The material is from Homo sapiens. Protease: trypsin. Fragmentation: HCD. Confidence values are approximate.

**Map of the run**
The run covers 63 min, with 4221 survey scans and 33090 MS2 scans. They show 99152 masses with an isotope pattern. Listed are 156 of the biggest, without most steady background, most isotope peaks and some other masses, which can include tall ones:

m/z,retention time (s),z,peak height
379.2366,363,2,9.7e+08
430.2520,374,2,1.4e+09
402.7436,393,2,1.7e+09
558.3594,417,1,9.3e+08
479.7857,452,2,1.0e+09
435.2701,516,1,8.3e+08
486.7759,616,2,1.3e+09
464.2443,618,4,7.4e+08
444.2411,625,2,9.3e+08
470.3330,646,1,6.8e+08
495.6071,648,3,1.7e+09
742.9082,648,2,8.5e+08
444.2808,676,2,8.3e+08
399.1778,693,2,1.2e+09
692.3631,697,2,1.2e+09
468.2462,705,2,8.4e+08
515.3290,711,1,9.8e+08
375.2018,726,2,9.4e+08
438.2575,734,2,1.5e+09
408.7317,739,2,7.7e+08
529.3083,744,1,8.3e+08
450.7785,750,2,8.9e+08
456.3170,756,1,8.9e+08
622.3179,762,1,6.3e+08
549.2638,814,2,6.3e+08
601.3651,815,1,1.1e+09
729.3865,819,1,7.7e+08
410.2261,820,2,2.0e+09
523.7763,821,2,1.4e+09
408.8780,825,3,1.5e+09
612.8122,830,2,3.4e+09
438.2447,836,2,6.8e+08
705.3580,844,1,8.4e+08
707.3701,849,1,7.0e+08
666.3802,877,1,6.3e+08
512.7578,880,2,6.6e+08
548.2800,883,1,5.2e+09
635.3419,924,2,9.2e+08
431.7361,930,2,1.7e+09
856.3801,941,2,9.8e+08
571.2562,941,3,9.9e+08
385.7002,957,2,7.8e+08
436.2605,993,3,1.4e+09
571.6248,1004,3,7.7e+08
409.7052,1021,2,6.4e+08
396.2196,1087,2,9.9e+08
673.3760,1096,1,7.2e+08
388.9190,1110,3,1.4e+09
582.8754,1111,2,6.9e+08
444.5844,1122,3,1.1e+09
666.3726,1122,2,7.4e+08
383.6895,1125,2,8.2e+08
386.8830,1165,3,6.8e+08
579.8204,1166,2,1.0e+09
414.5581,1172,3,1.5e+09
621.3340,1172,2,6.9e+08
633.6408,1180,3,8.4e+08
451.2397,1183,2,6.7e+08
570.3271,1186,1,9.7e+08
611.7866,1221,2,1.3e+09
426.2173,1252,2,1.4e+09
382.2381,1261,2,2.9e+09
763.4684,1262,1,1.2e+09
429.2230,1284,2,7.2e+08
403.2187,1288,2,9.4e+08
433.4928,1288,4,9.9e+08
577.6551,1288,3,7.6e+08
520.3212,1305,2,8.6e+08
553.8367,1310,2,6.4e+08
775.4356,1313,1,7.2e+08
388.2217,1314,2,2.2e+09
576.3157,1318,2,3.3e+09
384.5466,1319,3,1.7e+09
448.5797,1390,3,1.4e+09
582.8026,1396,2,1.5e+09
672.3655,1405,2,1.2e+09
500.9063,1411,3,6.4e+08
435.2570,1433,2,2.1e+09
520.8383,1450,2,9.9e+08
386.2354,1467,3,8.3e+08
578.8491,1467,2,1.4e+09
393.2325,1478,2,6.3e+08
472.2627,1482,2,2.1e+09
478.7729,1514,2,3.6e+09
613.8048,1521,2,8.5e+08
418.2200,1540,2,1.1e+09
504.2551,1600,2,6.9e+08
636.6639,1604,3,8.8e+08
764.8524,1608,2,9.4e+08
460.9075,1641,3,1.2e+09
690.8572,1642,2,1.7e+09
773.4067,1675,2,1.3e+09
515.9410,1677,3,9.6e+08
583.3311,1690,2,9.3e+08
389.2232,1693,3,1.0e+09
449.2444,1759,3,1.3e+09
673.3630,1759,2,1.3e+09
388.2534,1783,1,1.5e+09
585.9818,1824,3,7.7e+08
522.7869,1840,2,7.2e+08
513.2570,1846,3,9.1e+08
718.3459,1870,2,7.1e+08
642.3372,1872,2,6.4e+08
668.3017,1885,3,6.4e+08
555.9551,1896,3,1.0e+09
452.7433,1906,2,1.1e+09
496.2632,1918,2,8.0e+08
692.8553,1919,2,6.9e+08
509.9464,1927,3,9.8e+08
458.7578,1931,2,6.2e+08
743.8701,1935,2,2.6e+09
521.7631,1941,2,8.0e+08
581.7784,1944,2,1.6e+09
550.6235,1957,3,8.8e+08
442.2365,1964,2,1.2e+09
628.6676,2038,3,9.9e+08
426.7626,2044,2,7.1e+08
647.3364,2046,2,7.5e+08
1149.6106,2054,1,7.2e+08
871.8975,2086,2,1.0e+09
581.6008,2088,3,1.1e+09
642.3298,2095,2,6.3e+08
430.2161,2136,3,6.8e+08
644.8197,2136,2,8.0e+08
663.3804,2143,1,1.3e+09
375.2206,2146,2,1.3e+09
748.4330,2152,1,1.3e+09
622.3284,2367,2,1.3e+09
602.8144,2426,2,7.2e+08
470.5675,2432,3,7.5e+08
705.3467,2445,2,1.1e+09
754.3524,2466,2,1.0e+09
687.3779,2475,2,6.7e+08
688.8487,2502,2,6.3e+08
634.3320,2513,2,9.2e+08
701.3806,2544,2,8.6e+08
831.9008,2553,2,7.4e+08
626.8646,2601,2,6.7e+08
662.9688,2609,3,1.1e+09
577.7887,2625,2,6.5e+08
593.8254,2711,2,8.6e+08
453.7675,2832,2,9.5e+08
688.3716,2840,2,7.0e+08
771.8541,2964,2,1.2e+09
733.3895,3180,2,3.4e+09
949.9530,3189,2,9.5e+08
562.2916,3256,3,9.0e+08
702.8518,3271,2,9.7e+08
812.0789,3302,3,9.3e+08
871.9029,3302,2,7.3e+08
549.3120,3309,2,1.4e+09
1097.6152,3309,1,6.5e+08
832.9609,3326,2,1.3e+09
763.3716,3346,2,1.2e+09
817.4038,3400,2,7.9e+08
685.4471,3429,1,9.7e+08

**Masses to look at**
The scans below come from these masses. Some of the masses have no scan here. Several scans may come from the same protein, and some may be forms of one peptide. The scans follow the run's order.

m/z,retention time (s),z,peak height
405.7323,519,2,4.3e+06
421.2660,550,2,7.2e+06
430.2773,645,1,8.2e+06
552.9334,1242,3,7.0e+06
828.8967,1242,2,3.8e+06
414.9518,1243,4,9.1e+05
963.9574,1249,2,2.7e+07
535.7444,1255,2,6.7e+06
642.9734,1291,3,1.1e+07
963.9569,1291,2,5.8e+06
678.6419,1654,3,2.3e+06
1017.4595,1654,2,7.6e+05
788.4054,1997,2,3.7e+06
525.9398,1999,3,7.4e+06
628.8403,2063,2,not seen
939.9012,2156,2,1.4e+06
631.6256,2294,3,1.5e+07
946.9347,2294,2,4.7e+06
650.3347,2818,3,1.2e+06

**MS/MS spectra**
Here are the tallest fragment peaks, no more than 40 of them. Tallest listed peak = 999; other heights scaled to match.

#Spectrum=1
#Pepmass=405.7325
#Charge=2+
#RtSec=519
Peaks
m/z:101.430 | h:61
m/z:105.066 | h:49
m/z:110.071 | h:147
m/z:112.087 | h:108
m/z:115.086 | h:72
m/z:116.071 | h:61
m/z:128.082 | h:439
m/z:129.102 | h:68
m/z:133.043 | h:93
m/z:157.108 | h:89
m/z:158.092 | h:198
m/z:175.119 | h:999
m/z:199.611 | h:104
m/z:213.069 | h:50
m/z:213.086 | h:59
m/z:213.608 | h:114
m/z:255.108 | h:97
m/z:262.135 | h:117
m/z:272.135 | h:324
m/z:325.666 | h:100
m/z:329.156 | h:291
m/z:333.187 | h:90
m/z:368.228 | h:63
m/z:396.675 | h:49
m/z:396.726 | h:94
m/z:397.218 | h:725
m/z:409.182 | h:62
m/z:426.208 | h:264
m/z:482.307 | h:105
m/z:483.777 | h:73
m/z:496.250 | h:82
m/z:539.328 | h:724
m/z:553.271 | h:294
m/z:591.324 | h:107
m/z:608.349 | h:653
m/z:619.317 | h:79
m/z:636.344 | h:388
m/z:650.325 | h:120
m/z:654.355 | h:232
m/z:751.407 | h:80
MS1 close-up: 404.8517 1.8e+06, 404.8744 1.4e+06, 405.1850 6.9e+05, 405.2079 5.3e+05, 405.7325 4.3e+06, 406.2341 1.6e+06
Ranking: {"RDGPPLR": "near certain, 99%"}
Source protein: Eukaryotic translation initiation factor 4H (EIF4H, Q15056)
Explained peaks: 112.087 = R-NH3 immonium, 157.108 = y1-H2O, 158.092 = y1-NH3, 175.119 = y1, 213.608 = b4++, 255.108 = b2-NH3, 262.135 = b5++, 272.135 = b2, 329.156 = b3, 368.228 = y3-NH3, 396.726 = parent-H2O++, 397.218 = parent-NH3++, 409.182 = b4-NH3, 426.208 = b4, 482.307 = y4, 539.328 = y5, 608.349 = a6, 619.317 = b6-NH3, 636.344 = b6, 654.355 = y6

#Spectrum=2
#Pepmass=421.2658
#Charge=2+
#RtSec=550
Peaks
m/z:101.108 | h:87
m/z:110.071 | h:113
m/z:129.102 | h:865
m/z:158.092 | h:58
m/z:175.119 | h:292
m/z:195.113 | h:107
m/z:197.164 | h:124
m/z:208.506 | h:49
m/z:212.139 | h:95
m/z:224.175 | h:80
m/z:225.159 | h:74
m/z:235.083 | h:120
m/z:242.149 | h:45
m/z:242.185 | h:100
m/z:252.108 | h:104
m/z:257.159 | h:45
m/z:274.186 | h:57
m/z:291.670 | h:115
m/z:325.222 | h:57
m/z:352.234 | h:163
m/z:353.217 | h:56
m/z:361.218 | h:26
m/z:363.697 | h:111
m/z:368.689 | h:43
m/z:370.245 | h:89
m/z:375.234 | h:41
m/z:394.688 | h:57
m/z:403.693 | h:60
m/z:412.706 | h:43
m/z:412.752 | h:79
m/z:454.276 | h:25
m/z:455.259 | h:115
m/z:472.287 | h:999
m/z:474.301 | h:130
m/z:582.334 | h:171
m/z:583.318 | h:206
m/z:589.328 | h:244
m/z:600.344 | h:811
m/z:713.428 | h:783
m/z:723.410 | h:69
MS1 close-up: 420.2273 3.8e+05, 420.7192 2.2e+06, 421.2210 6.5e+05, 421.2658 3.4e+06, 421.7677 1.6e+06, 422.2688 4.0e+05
Ranking: {"KLQPTVR": "near certain, 99%"}
Source protein: Mitogen-activated protein kinase 9 (MAPK9, P45984) (or a close relative)
Explained peaks: 101.108 = a1, 158.092 = y1-NH3, 175.119 = y1, 224.175 = b2-H2O, 225.159 = b2-NH3, 242.149 = int LQ, 242.185 = b2, 257.159 = y2-NH3, 274.186 = y2, 291.670 = y5-H2O++, 352.234 = b3-H2O, 353.217 = b3-NH3, 370.245 = b3, 375.234 = y3, 412.752 = parent-NH3++, 454.276 = y4-H2O, 455.259 = y4-NH3, 472.287 = y4, 582.334 = y5-H2O, 583.318 = y5-NH3, 600.344 = y5, 713.428 = y6

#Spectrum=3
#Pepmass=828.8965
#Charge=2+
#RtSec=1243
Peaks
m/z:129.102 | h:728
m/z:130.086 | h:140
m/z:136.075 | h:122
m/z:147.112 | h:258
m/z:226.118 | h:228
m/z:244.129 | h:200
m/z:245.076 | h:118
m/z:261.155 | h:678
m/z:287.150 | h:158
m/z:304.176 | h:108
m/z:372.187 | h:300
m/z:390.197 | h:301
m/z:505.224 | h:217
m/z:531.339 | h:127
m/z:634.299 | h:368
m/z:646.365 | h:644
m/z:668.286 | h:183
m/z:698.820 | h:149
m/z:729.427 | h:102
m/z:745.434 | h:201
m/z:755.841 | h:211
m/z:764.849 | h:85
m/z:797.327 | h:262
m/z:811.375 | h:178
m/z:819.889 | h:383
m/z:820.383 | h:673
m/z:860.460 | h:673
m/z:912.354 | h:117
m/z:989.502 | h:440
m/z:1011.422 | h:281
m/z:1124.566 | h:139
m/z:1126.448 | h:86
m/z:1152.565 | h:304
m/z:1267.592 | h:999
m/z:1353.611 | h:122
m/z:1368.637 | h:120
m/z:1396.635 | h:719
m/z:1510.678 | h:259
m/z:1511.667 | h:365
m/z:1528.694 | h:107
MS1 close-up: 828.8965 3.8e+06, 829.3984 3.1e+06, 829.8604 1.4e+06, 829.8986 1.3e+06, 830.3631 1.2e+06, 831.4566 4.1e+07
Ranking: {"FRKVDVDEYDENK": "near certain, 99%"}
Source protein: Actin-related protein 2/3 complex subunit 5 (ARPC5, O15511)
Explained peaks: 129.102 = y1-H2O, 130.086 = y1-NH3, 136.075 = Y immonium, 147.112 = y1, 244.129 = y2-NH3, 245.076 = int DE, 261.155 = y2, 287.150 = b2-NH3, 304.176 = b2, 372.187 = y3-H2O, 390.197 = y3, 505.224 = y4, 531.339 = b4, 634.299 = b10++, 646.365 = b5, 668.286 = y5, 698.820 = b11++, 745.434 = b6, 755.841 = b12++, 797.327 = y6, 819.889 = parent-H2O++, 820.383 = parent-NH3++, 860.460 = b7, 912.354 = y7, 989.502 = b8, 1011.422 = y8, 1124.566 = a9, 1126.448 = y9, 1152.565 = b9, 1267.592 = b10, 1353.611 = y11, 1368.637 = a11, 1396.635 = b11, 1510.678 = b12

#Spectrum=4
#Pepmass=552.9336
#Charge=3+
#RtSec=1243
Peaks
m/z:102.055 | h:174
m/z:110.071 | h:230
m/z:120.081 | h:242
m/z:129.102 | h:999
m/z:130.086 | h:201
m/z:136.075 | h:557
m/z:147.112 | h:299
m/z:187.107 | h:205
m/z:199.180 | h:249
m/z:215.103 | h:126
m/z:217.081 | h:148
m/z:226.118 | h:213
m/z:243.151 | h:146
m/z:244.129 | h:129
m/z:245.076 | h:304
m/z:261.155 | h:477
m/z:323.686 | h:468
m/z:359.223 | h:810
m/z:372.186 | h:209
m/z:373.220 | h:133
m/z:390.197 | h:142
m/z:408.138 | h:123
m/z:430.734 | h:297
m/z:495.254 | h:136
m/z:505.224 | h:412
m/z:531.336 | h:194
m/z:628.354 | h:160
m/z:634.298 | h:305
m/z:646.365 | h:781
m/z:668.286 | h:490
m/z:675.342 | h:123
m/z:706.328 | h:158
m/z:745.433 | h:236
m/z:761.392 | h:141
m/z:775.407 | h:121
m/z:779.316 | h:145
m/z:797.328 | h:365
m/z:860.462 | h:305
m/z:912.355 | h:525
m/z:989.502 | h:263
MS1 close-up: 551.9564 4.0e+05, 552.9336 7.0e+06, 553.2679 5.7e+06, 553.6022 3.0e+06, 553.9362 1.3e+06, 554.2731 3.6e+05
The same neutral mass as scan 3, in a different charge state and at about the same time. The peaks in common include scan 3's b10++, y1, y2, y3, y4, y5, y6 and y7.
Ranking: {"FRKVDVDEYDENK": "near certain, 99%"}
Source protein: Actin-related protein 2/3 complex subunit 5 (ARPC5, O15511)
Explained peaks: 102.055 = E immonium, 120.081 = F immonium, 129.102 = y1-H2O, 130.086 = y1-NH3, 136.075 = Y immonium, 147.112 = y1, 187.107 = int VD-CO, 215.103 = int VD, 217.081 = int DE-CO, 244.129 = y2-NH3, 245.076 = int DE, 261.155 = y2, 323.686 = b5++, 372.186 = y3-H2O, 373.220 = b6++, 390.197 = y3, 408.138 = int DEY, 430.734 = b7++, 495.254 = b8++, 505.224 = y4, 531.336 = b4, 628.354 = b5-H2O, 634.298 = b10++, 646.365 = b5, 668.286 = y5, 745.433 = b6, 779.316 = y6-H2O, 797.328 = y6, 860.462 = b7, 912.355 = y7, 989.502 = b8

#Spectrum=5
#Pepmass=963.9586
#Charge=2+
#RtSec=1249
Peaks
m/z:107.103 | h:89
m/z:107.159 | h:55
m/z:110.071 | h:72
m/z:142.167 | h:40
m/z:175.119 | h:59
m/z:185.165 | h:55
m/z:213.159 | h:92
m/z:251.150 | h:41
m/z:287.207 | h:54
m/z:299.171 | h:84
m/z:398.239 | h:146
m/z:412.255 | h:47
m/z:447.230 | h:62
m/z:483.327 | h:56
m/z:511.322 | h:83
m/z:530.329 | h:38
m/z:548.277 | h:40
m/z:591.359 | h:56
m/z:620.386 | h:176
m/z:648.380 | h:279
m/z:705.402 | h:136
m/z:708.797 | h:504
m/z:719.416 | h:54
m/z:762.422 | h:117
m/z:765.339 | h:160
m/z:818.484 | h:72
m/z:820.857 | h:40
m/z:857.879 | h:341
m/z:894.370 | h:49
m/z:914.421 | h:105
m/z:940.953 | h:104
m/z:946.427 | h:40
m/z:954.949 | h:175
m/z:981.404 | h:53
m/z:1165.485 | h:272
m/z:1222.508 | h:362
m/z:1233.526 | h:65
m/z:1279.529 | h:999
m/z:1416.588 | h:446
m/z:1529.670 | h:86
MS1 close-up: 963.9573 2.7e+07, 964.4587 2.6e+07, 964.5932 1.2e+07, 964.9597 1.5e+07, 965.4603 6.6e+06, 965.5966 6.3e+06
Ranking: {"VLGQLHGGPSSC(+57.02)S(+27.99)ATGTNR": "likely, 80%"}
Source protein: Protease 1 (P15636, Achromobacter lyticus), a common contaminant, if the peptide is right
Explained peaks: 110.071 = H immonium, 175.119 = y1, 185.165 = a2, 213.159 = b2, 251.150 = int LH, 299.171 = int LGQ, 398.239 = b4, 412.255 = int LGQL, 447.230 = y4, 483.327 = a5, 511.322 = b5, 548.277 = y5, 620.386 = a6, 648.380 = b6, 705.402 = b7, 708.797 = y14++, 762.422 = b8, 765.339 = y15++, 820.857 = y16-NH3++, 857.879 = y17++, 894.370 = y8, 914.421 = y18++, 954.949 = parent-H2O++, 981.404 = y9, 1165.485 = y11, 1222.508 = y12, 1279.529 = y13, 1416.588 = y14, 1529.670 = y15

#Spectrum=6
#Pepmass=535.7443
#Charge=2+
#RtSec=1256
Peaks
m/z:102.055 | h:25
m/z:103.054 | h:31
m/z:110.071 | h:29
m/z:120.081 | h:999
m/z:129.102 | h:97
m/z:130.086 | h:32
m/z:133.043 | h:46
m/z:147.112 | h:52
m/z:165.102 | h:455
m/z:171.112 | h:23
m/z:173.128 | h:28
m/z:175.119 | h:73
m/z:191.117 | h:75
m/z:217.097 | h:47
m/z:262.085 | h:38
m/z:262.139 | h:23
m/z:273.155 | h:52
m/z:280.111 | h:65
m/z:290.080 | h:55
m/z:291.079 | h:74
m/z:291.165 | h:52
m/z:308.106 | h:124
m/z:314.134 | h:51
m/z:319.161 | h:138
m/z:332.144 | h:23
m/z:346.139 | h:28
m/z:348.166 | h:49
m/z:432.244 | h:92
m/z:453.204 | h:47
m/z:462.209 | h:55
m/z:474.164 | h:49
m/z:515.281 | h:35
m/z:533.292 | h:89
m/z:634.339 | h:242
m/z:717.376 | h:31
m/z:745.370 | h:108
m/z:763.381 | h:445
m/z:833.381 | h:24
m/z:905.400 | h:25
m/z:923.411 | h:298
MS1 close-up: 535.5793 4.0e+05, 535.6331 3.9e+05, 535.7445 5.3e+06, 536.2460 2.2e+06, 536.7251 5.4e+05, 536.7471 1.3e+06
Ranking: {"FC(+57.02)ETTIGS(+27.99)K": "very likely, 90%"}
Source protein: Glycerol-3-phosphate dehydrogenase 1-like protein (GPD1L, Q8N335)
Explained peaks: 102.055 = E immonium, 120.081 = F immonium, 129.102 = y1-H2O, 130.086 = y1-NH3, 133.043 = C(cam) immonium, 147.112 = y1, 171.112 = int IG, 262.085 = int C(+57.02)E-CO, 262.139 = y2, 280.111 = a2, 290.080 = int C(+57.02)E, 308.106 = b2, 314.134 = int ETT-H2O, 319.161 = y3, 332.144 = int ETT, 432.244 = y4, 453.204 = y8-H2O++, 462.209 = y8++, 515.281 = y5-H2O, 533.292 = y5, 634.339 = y6, 745.370 = y7-H2O, 763.381 = y7, 905.400 = y8-H2O, 923.411 = y8

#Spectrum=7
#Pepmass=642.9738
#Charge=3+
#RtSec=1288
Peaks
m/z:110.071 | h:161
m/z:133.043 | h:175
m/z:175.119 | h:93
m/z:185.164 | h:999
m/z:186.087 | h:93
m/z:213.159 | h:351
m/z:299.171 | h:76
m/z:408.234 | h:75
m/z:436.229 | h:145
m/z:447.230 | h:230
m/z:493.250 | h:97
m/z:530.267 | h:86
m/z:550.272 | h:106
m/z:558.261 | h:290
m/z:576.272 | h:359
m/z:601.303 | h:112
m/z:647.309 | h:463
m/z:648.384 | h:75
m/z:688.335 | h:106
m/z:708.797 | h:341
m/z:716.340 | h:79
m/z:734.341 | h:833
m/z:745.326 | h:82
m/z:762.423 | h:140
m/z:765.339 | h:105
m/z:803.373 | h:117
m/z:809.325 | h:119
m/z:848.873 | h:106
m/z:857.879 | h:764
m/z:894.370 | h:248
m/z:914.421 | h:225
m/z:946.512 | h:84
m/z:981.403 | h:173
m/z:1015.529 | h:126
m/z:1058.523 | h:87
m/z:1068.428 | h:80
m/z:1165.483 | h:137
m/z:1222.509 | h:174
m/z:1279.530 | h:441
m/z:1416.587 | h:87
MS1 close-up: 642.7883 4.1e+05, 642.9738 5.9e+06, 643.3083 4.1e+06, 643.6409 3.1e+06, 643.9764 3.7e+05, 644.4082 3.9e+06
Ranking: {"VLGQLHGGPSSC(+57.02)SAT(+27.99)GTNR": "very likely, 90%"}
Source protein: Protease 1 (P15636, Achromobacter lyticus), a common contaminant
Explained peaks: 110.071 = H immonium, 133.043 = C(cam) immonium, 175.119 = y1, 185.164 = a2, 186.087 = int GQ, 213.159 = b2, 299.171 = int LGQ, 436.229 = int GQLH, 447.230 = y4, 558.261 = y5-H2O, 576.272 = y5, 647.309 = y6, 648.384 = b6, 708.797 = y14++, 734.341 = y7, 762.423 = b8, 765.339 = y15++, 848.873 = y17-H2O++, 857.879 = y17++, 894.370 = y8, 914.421 = y18++, 946.512 = b10, 981.403 = y9, 1015.529 = b11-H2O, 1068.428 = y10, 1165.483 = y11, 1222.509 = y12, 1279.530 = y13, 1416.587 = y14

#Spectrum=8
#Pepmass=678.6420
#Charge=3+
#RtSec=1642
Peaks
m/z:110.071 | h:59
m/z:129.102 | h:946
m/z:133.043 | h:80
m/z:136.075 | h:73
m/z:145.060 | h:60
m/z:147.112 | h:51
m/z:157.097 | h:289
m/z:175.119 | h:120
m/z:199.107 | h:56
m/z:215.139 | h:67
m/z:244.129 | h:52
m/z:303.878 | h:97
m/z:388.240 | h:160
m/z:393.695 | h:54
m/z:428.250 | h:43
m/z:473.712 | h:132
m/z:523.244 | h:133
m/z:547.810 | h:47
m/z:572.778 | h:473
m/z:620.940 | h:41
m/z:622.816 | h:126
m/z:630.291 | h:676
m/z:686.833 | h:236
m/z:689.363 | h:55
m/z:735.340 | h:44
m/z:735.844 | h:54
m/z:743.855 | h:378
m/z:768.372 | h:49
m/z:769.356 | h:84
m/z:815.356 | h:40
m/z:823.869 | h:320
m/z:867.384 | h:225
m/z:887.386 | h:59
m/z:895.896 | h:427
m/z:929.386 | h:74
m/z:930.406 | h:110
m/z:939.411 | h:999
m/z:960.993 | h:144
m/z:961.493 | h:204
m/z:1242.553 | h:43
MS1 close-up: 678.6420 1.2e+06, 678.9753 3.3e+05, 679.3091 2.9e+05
Ranking: {"GVSGSC(+57.02)NIDVVC(+57.02)PEGDGRR": "near certain, 99%"}
Source protein: Protease 1 (P15636, Achromobacter lyticus), a common contaminant
Explained peaks: 129.102 = a2, 133.043 = C(cam) immonium, 145.060 = int SG, 157.097 = b2, 175.119 = y1, 244.129 = b3, 388.240 = y3, 393.695 = y7++, 473.712 = y8++, 523.244 = y9++, 572.778 = y10++, 630.291 = y11++, 686.833 = y12++, 735.340 = y13-NH3++, 735.844 = y13-NH3++ 13C, 743.855 = y13++, 768.372 = y7-H2O, 769.356 = y7-NH3, 815.356 = y14-NH3++, 823.869 = y14++, 867.384 = y15++, 887.386 = y16-NH3++, 895.896 = y16++, 929.386 = y8-NH3, 930.406 = b18++, 939.411 = y17++, 1242.553 = y11-NH3

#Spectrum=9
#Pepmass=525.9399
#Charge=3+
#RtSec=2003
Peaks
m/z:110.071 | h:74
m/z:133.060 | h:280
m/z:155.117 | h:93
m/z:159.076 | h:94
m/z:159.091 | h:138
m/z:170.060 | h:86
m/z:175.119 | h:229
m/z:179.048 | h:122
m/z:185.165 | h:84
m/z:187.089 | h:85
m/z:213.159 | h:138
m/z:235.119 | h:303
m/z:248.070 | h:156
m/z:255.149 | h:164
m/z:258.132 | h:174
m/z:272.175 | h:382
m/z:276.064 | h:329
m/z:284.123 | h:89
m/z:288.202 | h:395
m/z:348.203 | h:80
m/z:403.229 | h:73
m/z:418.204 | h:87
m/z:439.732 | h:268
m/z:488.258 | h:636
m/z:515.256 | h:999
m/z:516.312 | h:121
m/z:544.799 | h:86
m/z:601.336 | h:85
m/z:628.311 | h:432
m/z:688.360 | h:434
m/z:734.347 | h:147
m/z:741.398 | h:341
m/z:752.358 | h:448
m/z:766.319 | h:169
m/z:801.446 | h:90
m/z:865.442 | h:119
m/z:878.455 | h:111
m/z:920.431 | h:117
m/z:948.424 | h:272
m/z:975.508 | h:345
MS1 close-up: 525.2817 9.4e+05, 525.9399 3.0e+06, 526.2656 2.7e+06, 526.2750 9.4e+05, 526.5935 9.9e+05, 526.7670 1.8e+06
Ranking: {"N(+0.98)C(+57.02)VILPHIGSATHR": "near certain, 99%"}
Source protein: Glyoxylate reductase/hydroxypyruvate reductase (GRHPR, Q9UBQ7)
Explained peaks: 110.071 = H immonium, 175.119 = y1, 248.070 = a2, 276.064 = b2, 348.203 = int LPH, 439.732 = y8++, 488.258 = y9++, 544.799 = y10++, 601.336 = y11++, 628.311 = y6, 741.398 = y7, 878.455 = y8, 975.508 = y9

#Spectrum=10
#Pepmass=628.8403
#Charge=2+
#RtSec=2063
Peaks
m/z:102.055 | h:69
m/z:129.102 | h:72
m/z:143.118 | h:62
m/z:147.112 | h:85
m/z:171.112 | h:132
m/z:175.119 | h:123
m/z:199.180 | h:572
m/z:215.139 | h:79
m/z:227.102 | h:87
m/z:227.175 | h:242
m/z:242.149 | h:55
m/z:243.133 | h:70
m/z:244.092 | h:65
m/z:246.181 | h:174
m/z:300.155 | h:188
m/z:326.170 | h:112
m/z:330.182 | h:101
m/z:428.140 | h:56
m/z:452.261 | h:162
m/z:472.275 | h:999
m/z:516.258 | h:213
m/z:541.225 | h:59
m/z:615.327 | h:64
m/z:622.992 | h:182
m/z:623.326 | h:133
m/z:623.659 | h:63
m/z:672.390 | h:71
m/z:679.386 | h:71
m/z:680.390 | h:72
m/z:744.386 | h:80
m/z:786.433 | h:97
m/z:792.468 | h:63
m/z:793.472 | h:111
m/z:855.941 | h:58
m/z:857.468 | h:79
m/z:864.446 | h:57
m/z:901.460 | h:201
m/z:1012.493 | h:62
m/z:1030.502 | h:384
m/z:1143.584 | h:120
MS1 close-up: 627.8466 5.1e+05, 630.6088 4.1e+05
Ranking: {"ILEDNSIPQ(+0.98)VK": "near certain, 98%"}
Source protein: Pyruvate dehydrogenase E1 component subunit beta, mitochondrial (PDHB, P11177)
Explained peaks: 102.055 = E immonium, 129.102 = y1-H2O, 147.112 = y1, 199.180 = a2, 215.139 = int LE-CO, 227.102 = int PQ(+0.98), 227.175 = b2, 243.133 = int LE, 246.181 = y2, 326.170 = int PQ(+0.98)V, 472.275 = y4, 672.390 = y6, 786.433 = y7, 864.446 = b8-H2O, 901.460 = y8, 1012.493 = y9-H2O, 1030.502 = y9, 1143.584 = y10

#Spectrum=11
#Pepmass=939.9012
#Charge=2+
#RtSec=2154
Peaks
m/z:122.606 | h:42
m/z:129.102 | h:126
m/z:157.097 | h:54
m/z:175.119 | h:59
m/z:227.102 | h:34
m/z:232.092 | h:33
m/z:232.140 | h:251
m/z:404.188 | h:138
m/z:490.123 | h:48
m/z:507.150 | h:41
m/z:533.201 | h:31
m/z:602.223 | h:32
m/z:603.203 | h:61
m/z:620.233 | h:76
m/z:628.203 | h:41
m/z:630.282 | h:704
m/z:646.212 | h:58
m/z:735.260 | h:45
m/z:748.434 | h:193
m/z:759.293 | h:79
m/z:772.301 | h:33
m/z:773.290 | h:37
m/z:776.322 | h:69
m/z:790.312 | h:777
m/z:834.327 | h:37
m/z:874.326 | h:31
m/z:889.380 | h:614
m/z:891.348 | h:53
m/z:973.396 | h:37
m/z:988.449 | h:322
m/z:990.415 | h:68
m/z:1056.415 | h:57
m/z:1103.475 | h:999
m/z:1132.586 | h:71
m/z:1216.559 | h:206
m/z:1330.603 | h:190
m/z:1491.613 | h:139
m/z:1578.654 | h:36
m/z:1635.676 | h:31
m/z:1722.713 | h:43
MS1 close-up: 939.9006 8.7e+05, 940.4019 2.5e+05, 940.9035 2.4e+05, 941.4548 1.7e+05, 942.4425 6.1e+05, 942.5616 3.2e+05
Ranking: {"GVSGSC(+57.02)N(+0.98)IDVVC(+57.02)PEGDGR": "likely, 70%"}
Source protein: Protease 1 (P15636, Achromobacter lyticus), a common contaminant, if the peptide is right
Explained peaks: 129.102 = a2, 157.097 = b2, 175.119 = y1, 227.102 = int PE, 232.092 = int SGS, 232.140 = y2, 404.188 = y4, 630.282 = y6, 646.212 = b7-NH3, 759.293 = b8-NH3, 772.301 = y7-H2O, 773.290 = y7-NH3, 776.322 = b8, 790.312 = y7, 874.326 = b9-NH3, 889.380 = y8, 891.348 = b9, 973.396 = b10-NH3, 988.449 = y9, 990.415 = b10, 1103.475 = y10, 1216.559 = y11, 1491.613 = y13, 1578.654 = y14, 1635.676 = y15, 1722.713 = y16

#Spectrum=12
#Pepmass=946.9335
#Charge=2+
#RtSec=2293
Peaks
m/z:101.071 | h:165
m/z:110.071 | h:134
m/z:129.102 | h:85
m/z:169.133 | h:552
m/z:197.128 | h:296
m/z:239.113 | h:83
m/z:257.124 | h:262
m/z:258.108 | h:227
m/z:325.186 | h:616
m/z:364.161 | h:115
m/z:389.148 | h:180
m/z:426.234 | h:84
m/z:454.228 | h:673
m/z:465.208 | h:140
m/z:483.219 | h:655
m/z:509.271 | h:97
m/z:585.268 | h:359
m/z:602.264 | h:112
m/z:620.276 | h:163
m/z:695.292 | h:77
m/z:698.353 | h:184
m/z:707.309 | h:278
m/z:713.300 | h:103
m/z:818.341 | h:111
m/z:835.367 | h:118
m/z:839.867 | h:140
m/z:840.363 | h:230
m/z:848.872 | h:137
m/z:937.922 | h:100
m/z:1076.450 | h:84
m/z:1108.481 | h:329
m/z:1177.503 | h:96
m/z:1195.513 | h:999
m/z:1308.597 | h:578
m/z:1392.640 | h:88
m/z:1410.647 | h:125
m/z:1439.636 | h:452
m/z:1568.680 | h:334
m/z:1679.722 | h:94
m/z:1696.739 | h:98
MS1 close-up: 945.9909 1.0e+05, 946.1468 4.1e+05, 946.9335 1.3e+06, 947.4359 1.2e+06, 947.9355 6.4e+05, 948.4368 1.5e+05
Ranking: {"PVQEMLSC(+57.02)LQSHPEHT": "near certain, 99%"}
Source protein: Glycerol-3-phosphate dehydrogenase 1-like protein (GPD1L, Q8N335)
Explained peaks: 101.071 = Q immonium, 110.071 = H immonium, 169.133 = a2, 197.128 = b2, 239.113 = y2-H2O, 257.124 = y2, 258.108 = int QE, 325.186 = b3, 364.161 = int HPE, 389.148 = int QEM, 426.234 = a4, 454.228 = b4, 465.208 = y4-H2O, 483.219 = y4, 585.268 = b5, 602.264 = y5-H2O, 620.276 = y5, 698.353 = b6, 707.309 = y6, 818.341 = y7-NH3, 835.367 = y7, 839.867 = y14-H2O++, 840.363 = y14-NH3++, 848.872 = y14++, 937.922 = parent-H2O++, 1108.481 = y9, 1177.503 = y10-H2O, 1195.513 = y10, 1308.597 = y11, 1392.640 = b12-H2O, 1410.647 = b12, 1439.636 = y12, 1568.680 = y13, 1679.722 = y14-NH3, 1696.739 = y14

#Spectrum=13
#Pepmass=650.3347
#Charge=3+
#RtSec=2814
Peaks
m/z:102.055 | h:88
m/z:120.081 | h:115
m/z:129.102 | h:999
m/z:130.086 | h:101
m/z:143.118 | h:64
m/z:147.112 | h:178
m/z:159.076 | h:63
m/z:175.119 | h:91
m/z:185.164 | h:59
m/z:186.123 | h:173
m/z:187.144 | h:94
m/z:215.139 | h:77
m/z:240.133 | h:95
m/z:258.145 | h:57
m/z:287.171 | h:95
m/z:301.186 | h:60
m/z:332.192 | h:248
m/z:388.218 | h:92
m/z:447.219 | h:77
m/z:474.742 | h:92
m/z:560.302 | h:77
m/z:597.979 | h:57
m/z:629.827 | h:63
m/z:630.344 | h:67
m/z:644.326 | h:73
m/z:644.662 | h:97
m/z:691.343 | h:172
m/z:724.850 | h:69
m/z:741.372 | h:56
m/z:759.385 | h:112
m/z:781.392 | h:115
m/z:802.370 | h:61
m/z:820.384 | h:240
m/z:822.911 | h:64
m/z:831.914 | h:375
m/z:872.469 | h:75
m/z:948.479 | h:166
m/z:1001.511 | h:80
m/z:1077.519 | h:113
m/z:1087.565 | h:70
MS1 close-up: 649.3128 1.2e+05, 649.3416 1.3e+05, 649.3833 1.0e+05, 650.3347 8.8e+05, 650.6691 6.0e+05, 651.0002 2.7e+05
Ranking: {"TGKTIEELEKEMLN(+0.98)GQK": "near certain, 99%"}
Source protein: Glycerol-3-phosphate dehydrogenase 1-like protein (GPD1L, Q8N335)
Explained peaks: 102.055 = E immonium, 129.102 = y1-H2O, 130.086 = y1-NH3, 147.112 = y1, 159.076 = b2, 186.123 = int GK, 187.144 = int TI-CO, 215.139 = int TI, 258.145 = y2-NH3, 287.171 = b3, 332.192 = y3, 388.218 = b4, 447.219 = y4, 474.742 = y8++, 560.302 = y5, 629.827 = b11++, 630.344 = b6, 644.326 = parent-H2O+++, 644.662 = parent-NH3+++, 691.343 = y6, 724.850 = y12++, 741.372 = b7-H2O, 759.385 = b7, 781.392 = y13++, 802.370 = y7-H2O, 820.384 = y7, 822.911 = y14-H2O++, 831.914 = y14++, 872.469 = b8, 948.479 = y8, 1001.511 = b9, 1077.519 = y9

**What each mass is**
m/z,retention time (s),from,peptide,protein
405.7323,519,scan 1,RDGPPLR,EIF4H
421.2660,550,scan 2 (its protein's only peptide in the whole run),KLQPTVR,MAPK9 (or a close relative) (rests on one peptide)
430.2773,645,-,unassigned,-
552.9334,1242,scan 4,FRKVDVDEYDENK,ARPC5
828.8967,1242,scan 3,FRKVDVDEYDENK,ARPC5
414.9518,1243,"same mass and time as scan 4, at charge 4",FRKVDVDEYDENK,ARPC5
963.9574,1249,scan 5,VLGQLHGGPSSC(+57.02)S(+27.99)ATGTNR (uncertain),"Protease 1 (P15636) of Achromobacter lyticus, a contaminant, if the peptide is right"
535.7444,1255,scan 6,FC(+57.02)ETTIGS(+27.99)K,GPD1L
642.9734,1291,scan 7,VLGQLHGGPSSC(+57.02)SAT(+27.99)GTNR,"Protease 1 (P15636) of Achromobacter lyticus, a contaminant"
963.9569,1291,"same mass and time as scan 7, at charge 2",VLGQLHGGPSSC(+57.02)SAT(+27.99)GTNR,"Protease 1 (P15636) of Achromobacter lyticus, a contaminant"
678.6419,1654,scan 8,GVSGSC(+57.02)NIDVVC(+57.02)PEGDGRR,"Protease 1 (P15636) of Achromobacter lyticus, a contaminant"
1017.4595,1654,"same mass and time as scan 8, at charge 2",GVSGSC(+57.02)NIDVVC(+57.02)PEGDGRR,"Protease 1 (P15636) of Achromobacter lyticus, a contaminant"
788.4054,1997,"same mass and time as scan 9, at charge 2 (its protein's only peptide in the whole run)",N(+0.98)C(+57.02)VILPHIGSATHR,GRHPR (rests on one peptide)
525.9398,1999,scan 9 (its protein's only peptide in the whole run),N(+0.98)C(+57.02)VILPHIGSATHR,GRHPR (rests on one peptide)
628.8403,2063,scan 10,ILEDNSIPQ(+0.98)VK,PDHB
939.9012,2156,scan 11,GVSGSC(+57.02)N(+0.98)IDVVC(+57.02)PEGDGR (uncertain),"Protease 1 (P15636) of Achromobacter lyticus, a contaminant, if the peptide is right"
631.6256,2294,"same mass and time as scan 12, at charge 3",PVQEMLSC(+57.02)LQSHPEHT,GPD1L
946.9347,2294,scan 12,PVQEMLSC(+57.02)LQSHPEHT,GPD1L
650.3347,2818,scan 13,TGKTIEELEKEMLN(+0.98)GQK,GPD1L

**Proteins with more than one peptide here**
- Scans 6, 12 and 13: 3 peptides of Glycerol-3-phosphate dehydrogenase 1-like protein (GPD1L, Q8N335). These scans cover residues 163-171, 282-298 and 336-351 of its 351 residues.
- Scans 7 and 8: 2 peptides of Protease 1 (P15636, Achromobacter lyticus), a common contaminant. These scans cover residues 206-224 and 410-428 of its 653 residues. Scans 5 and 11 may belong here too.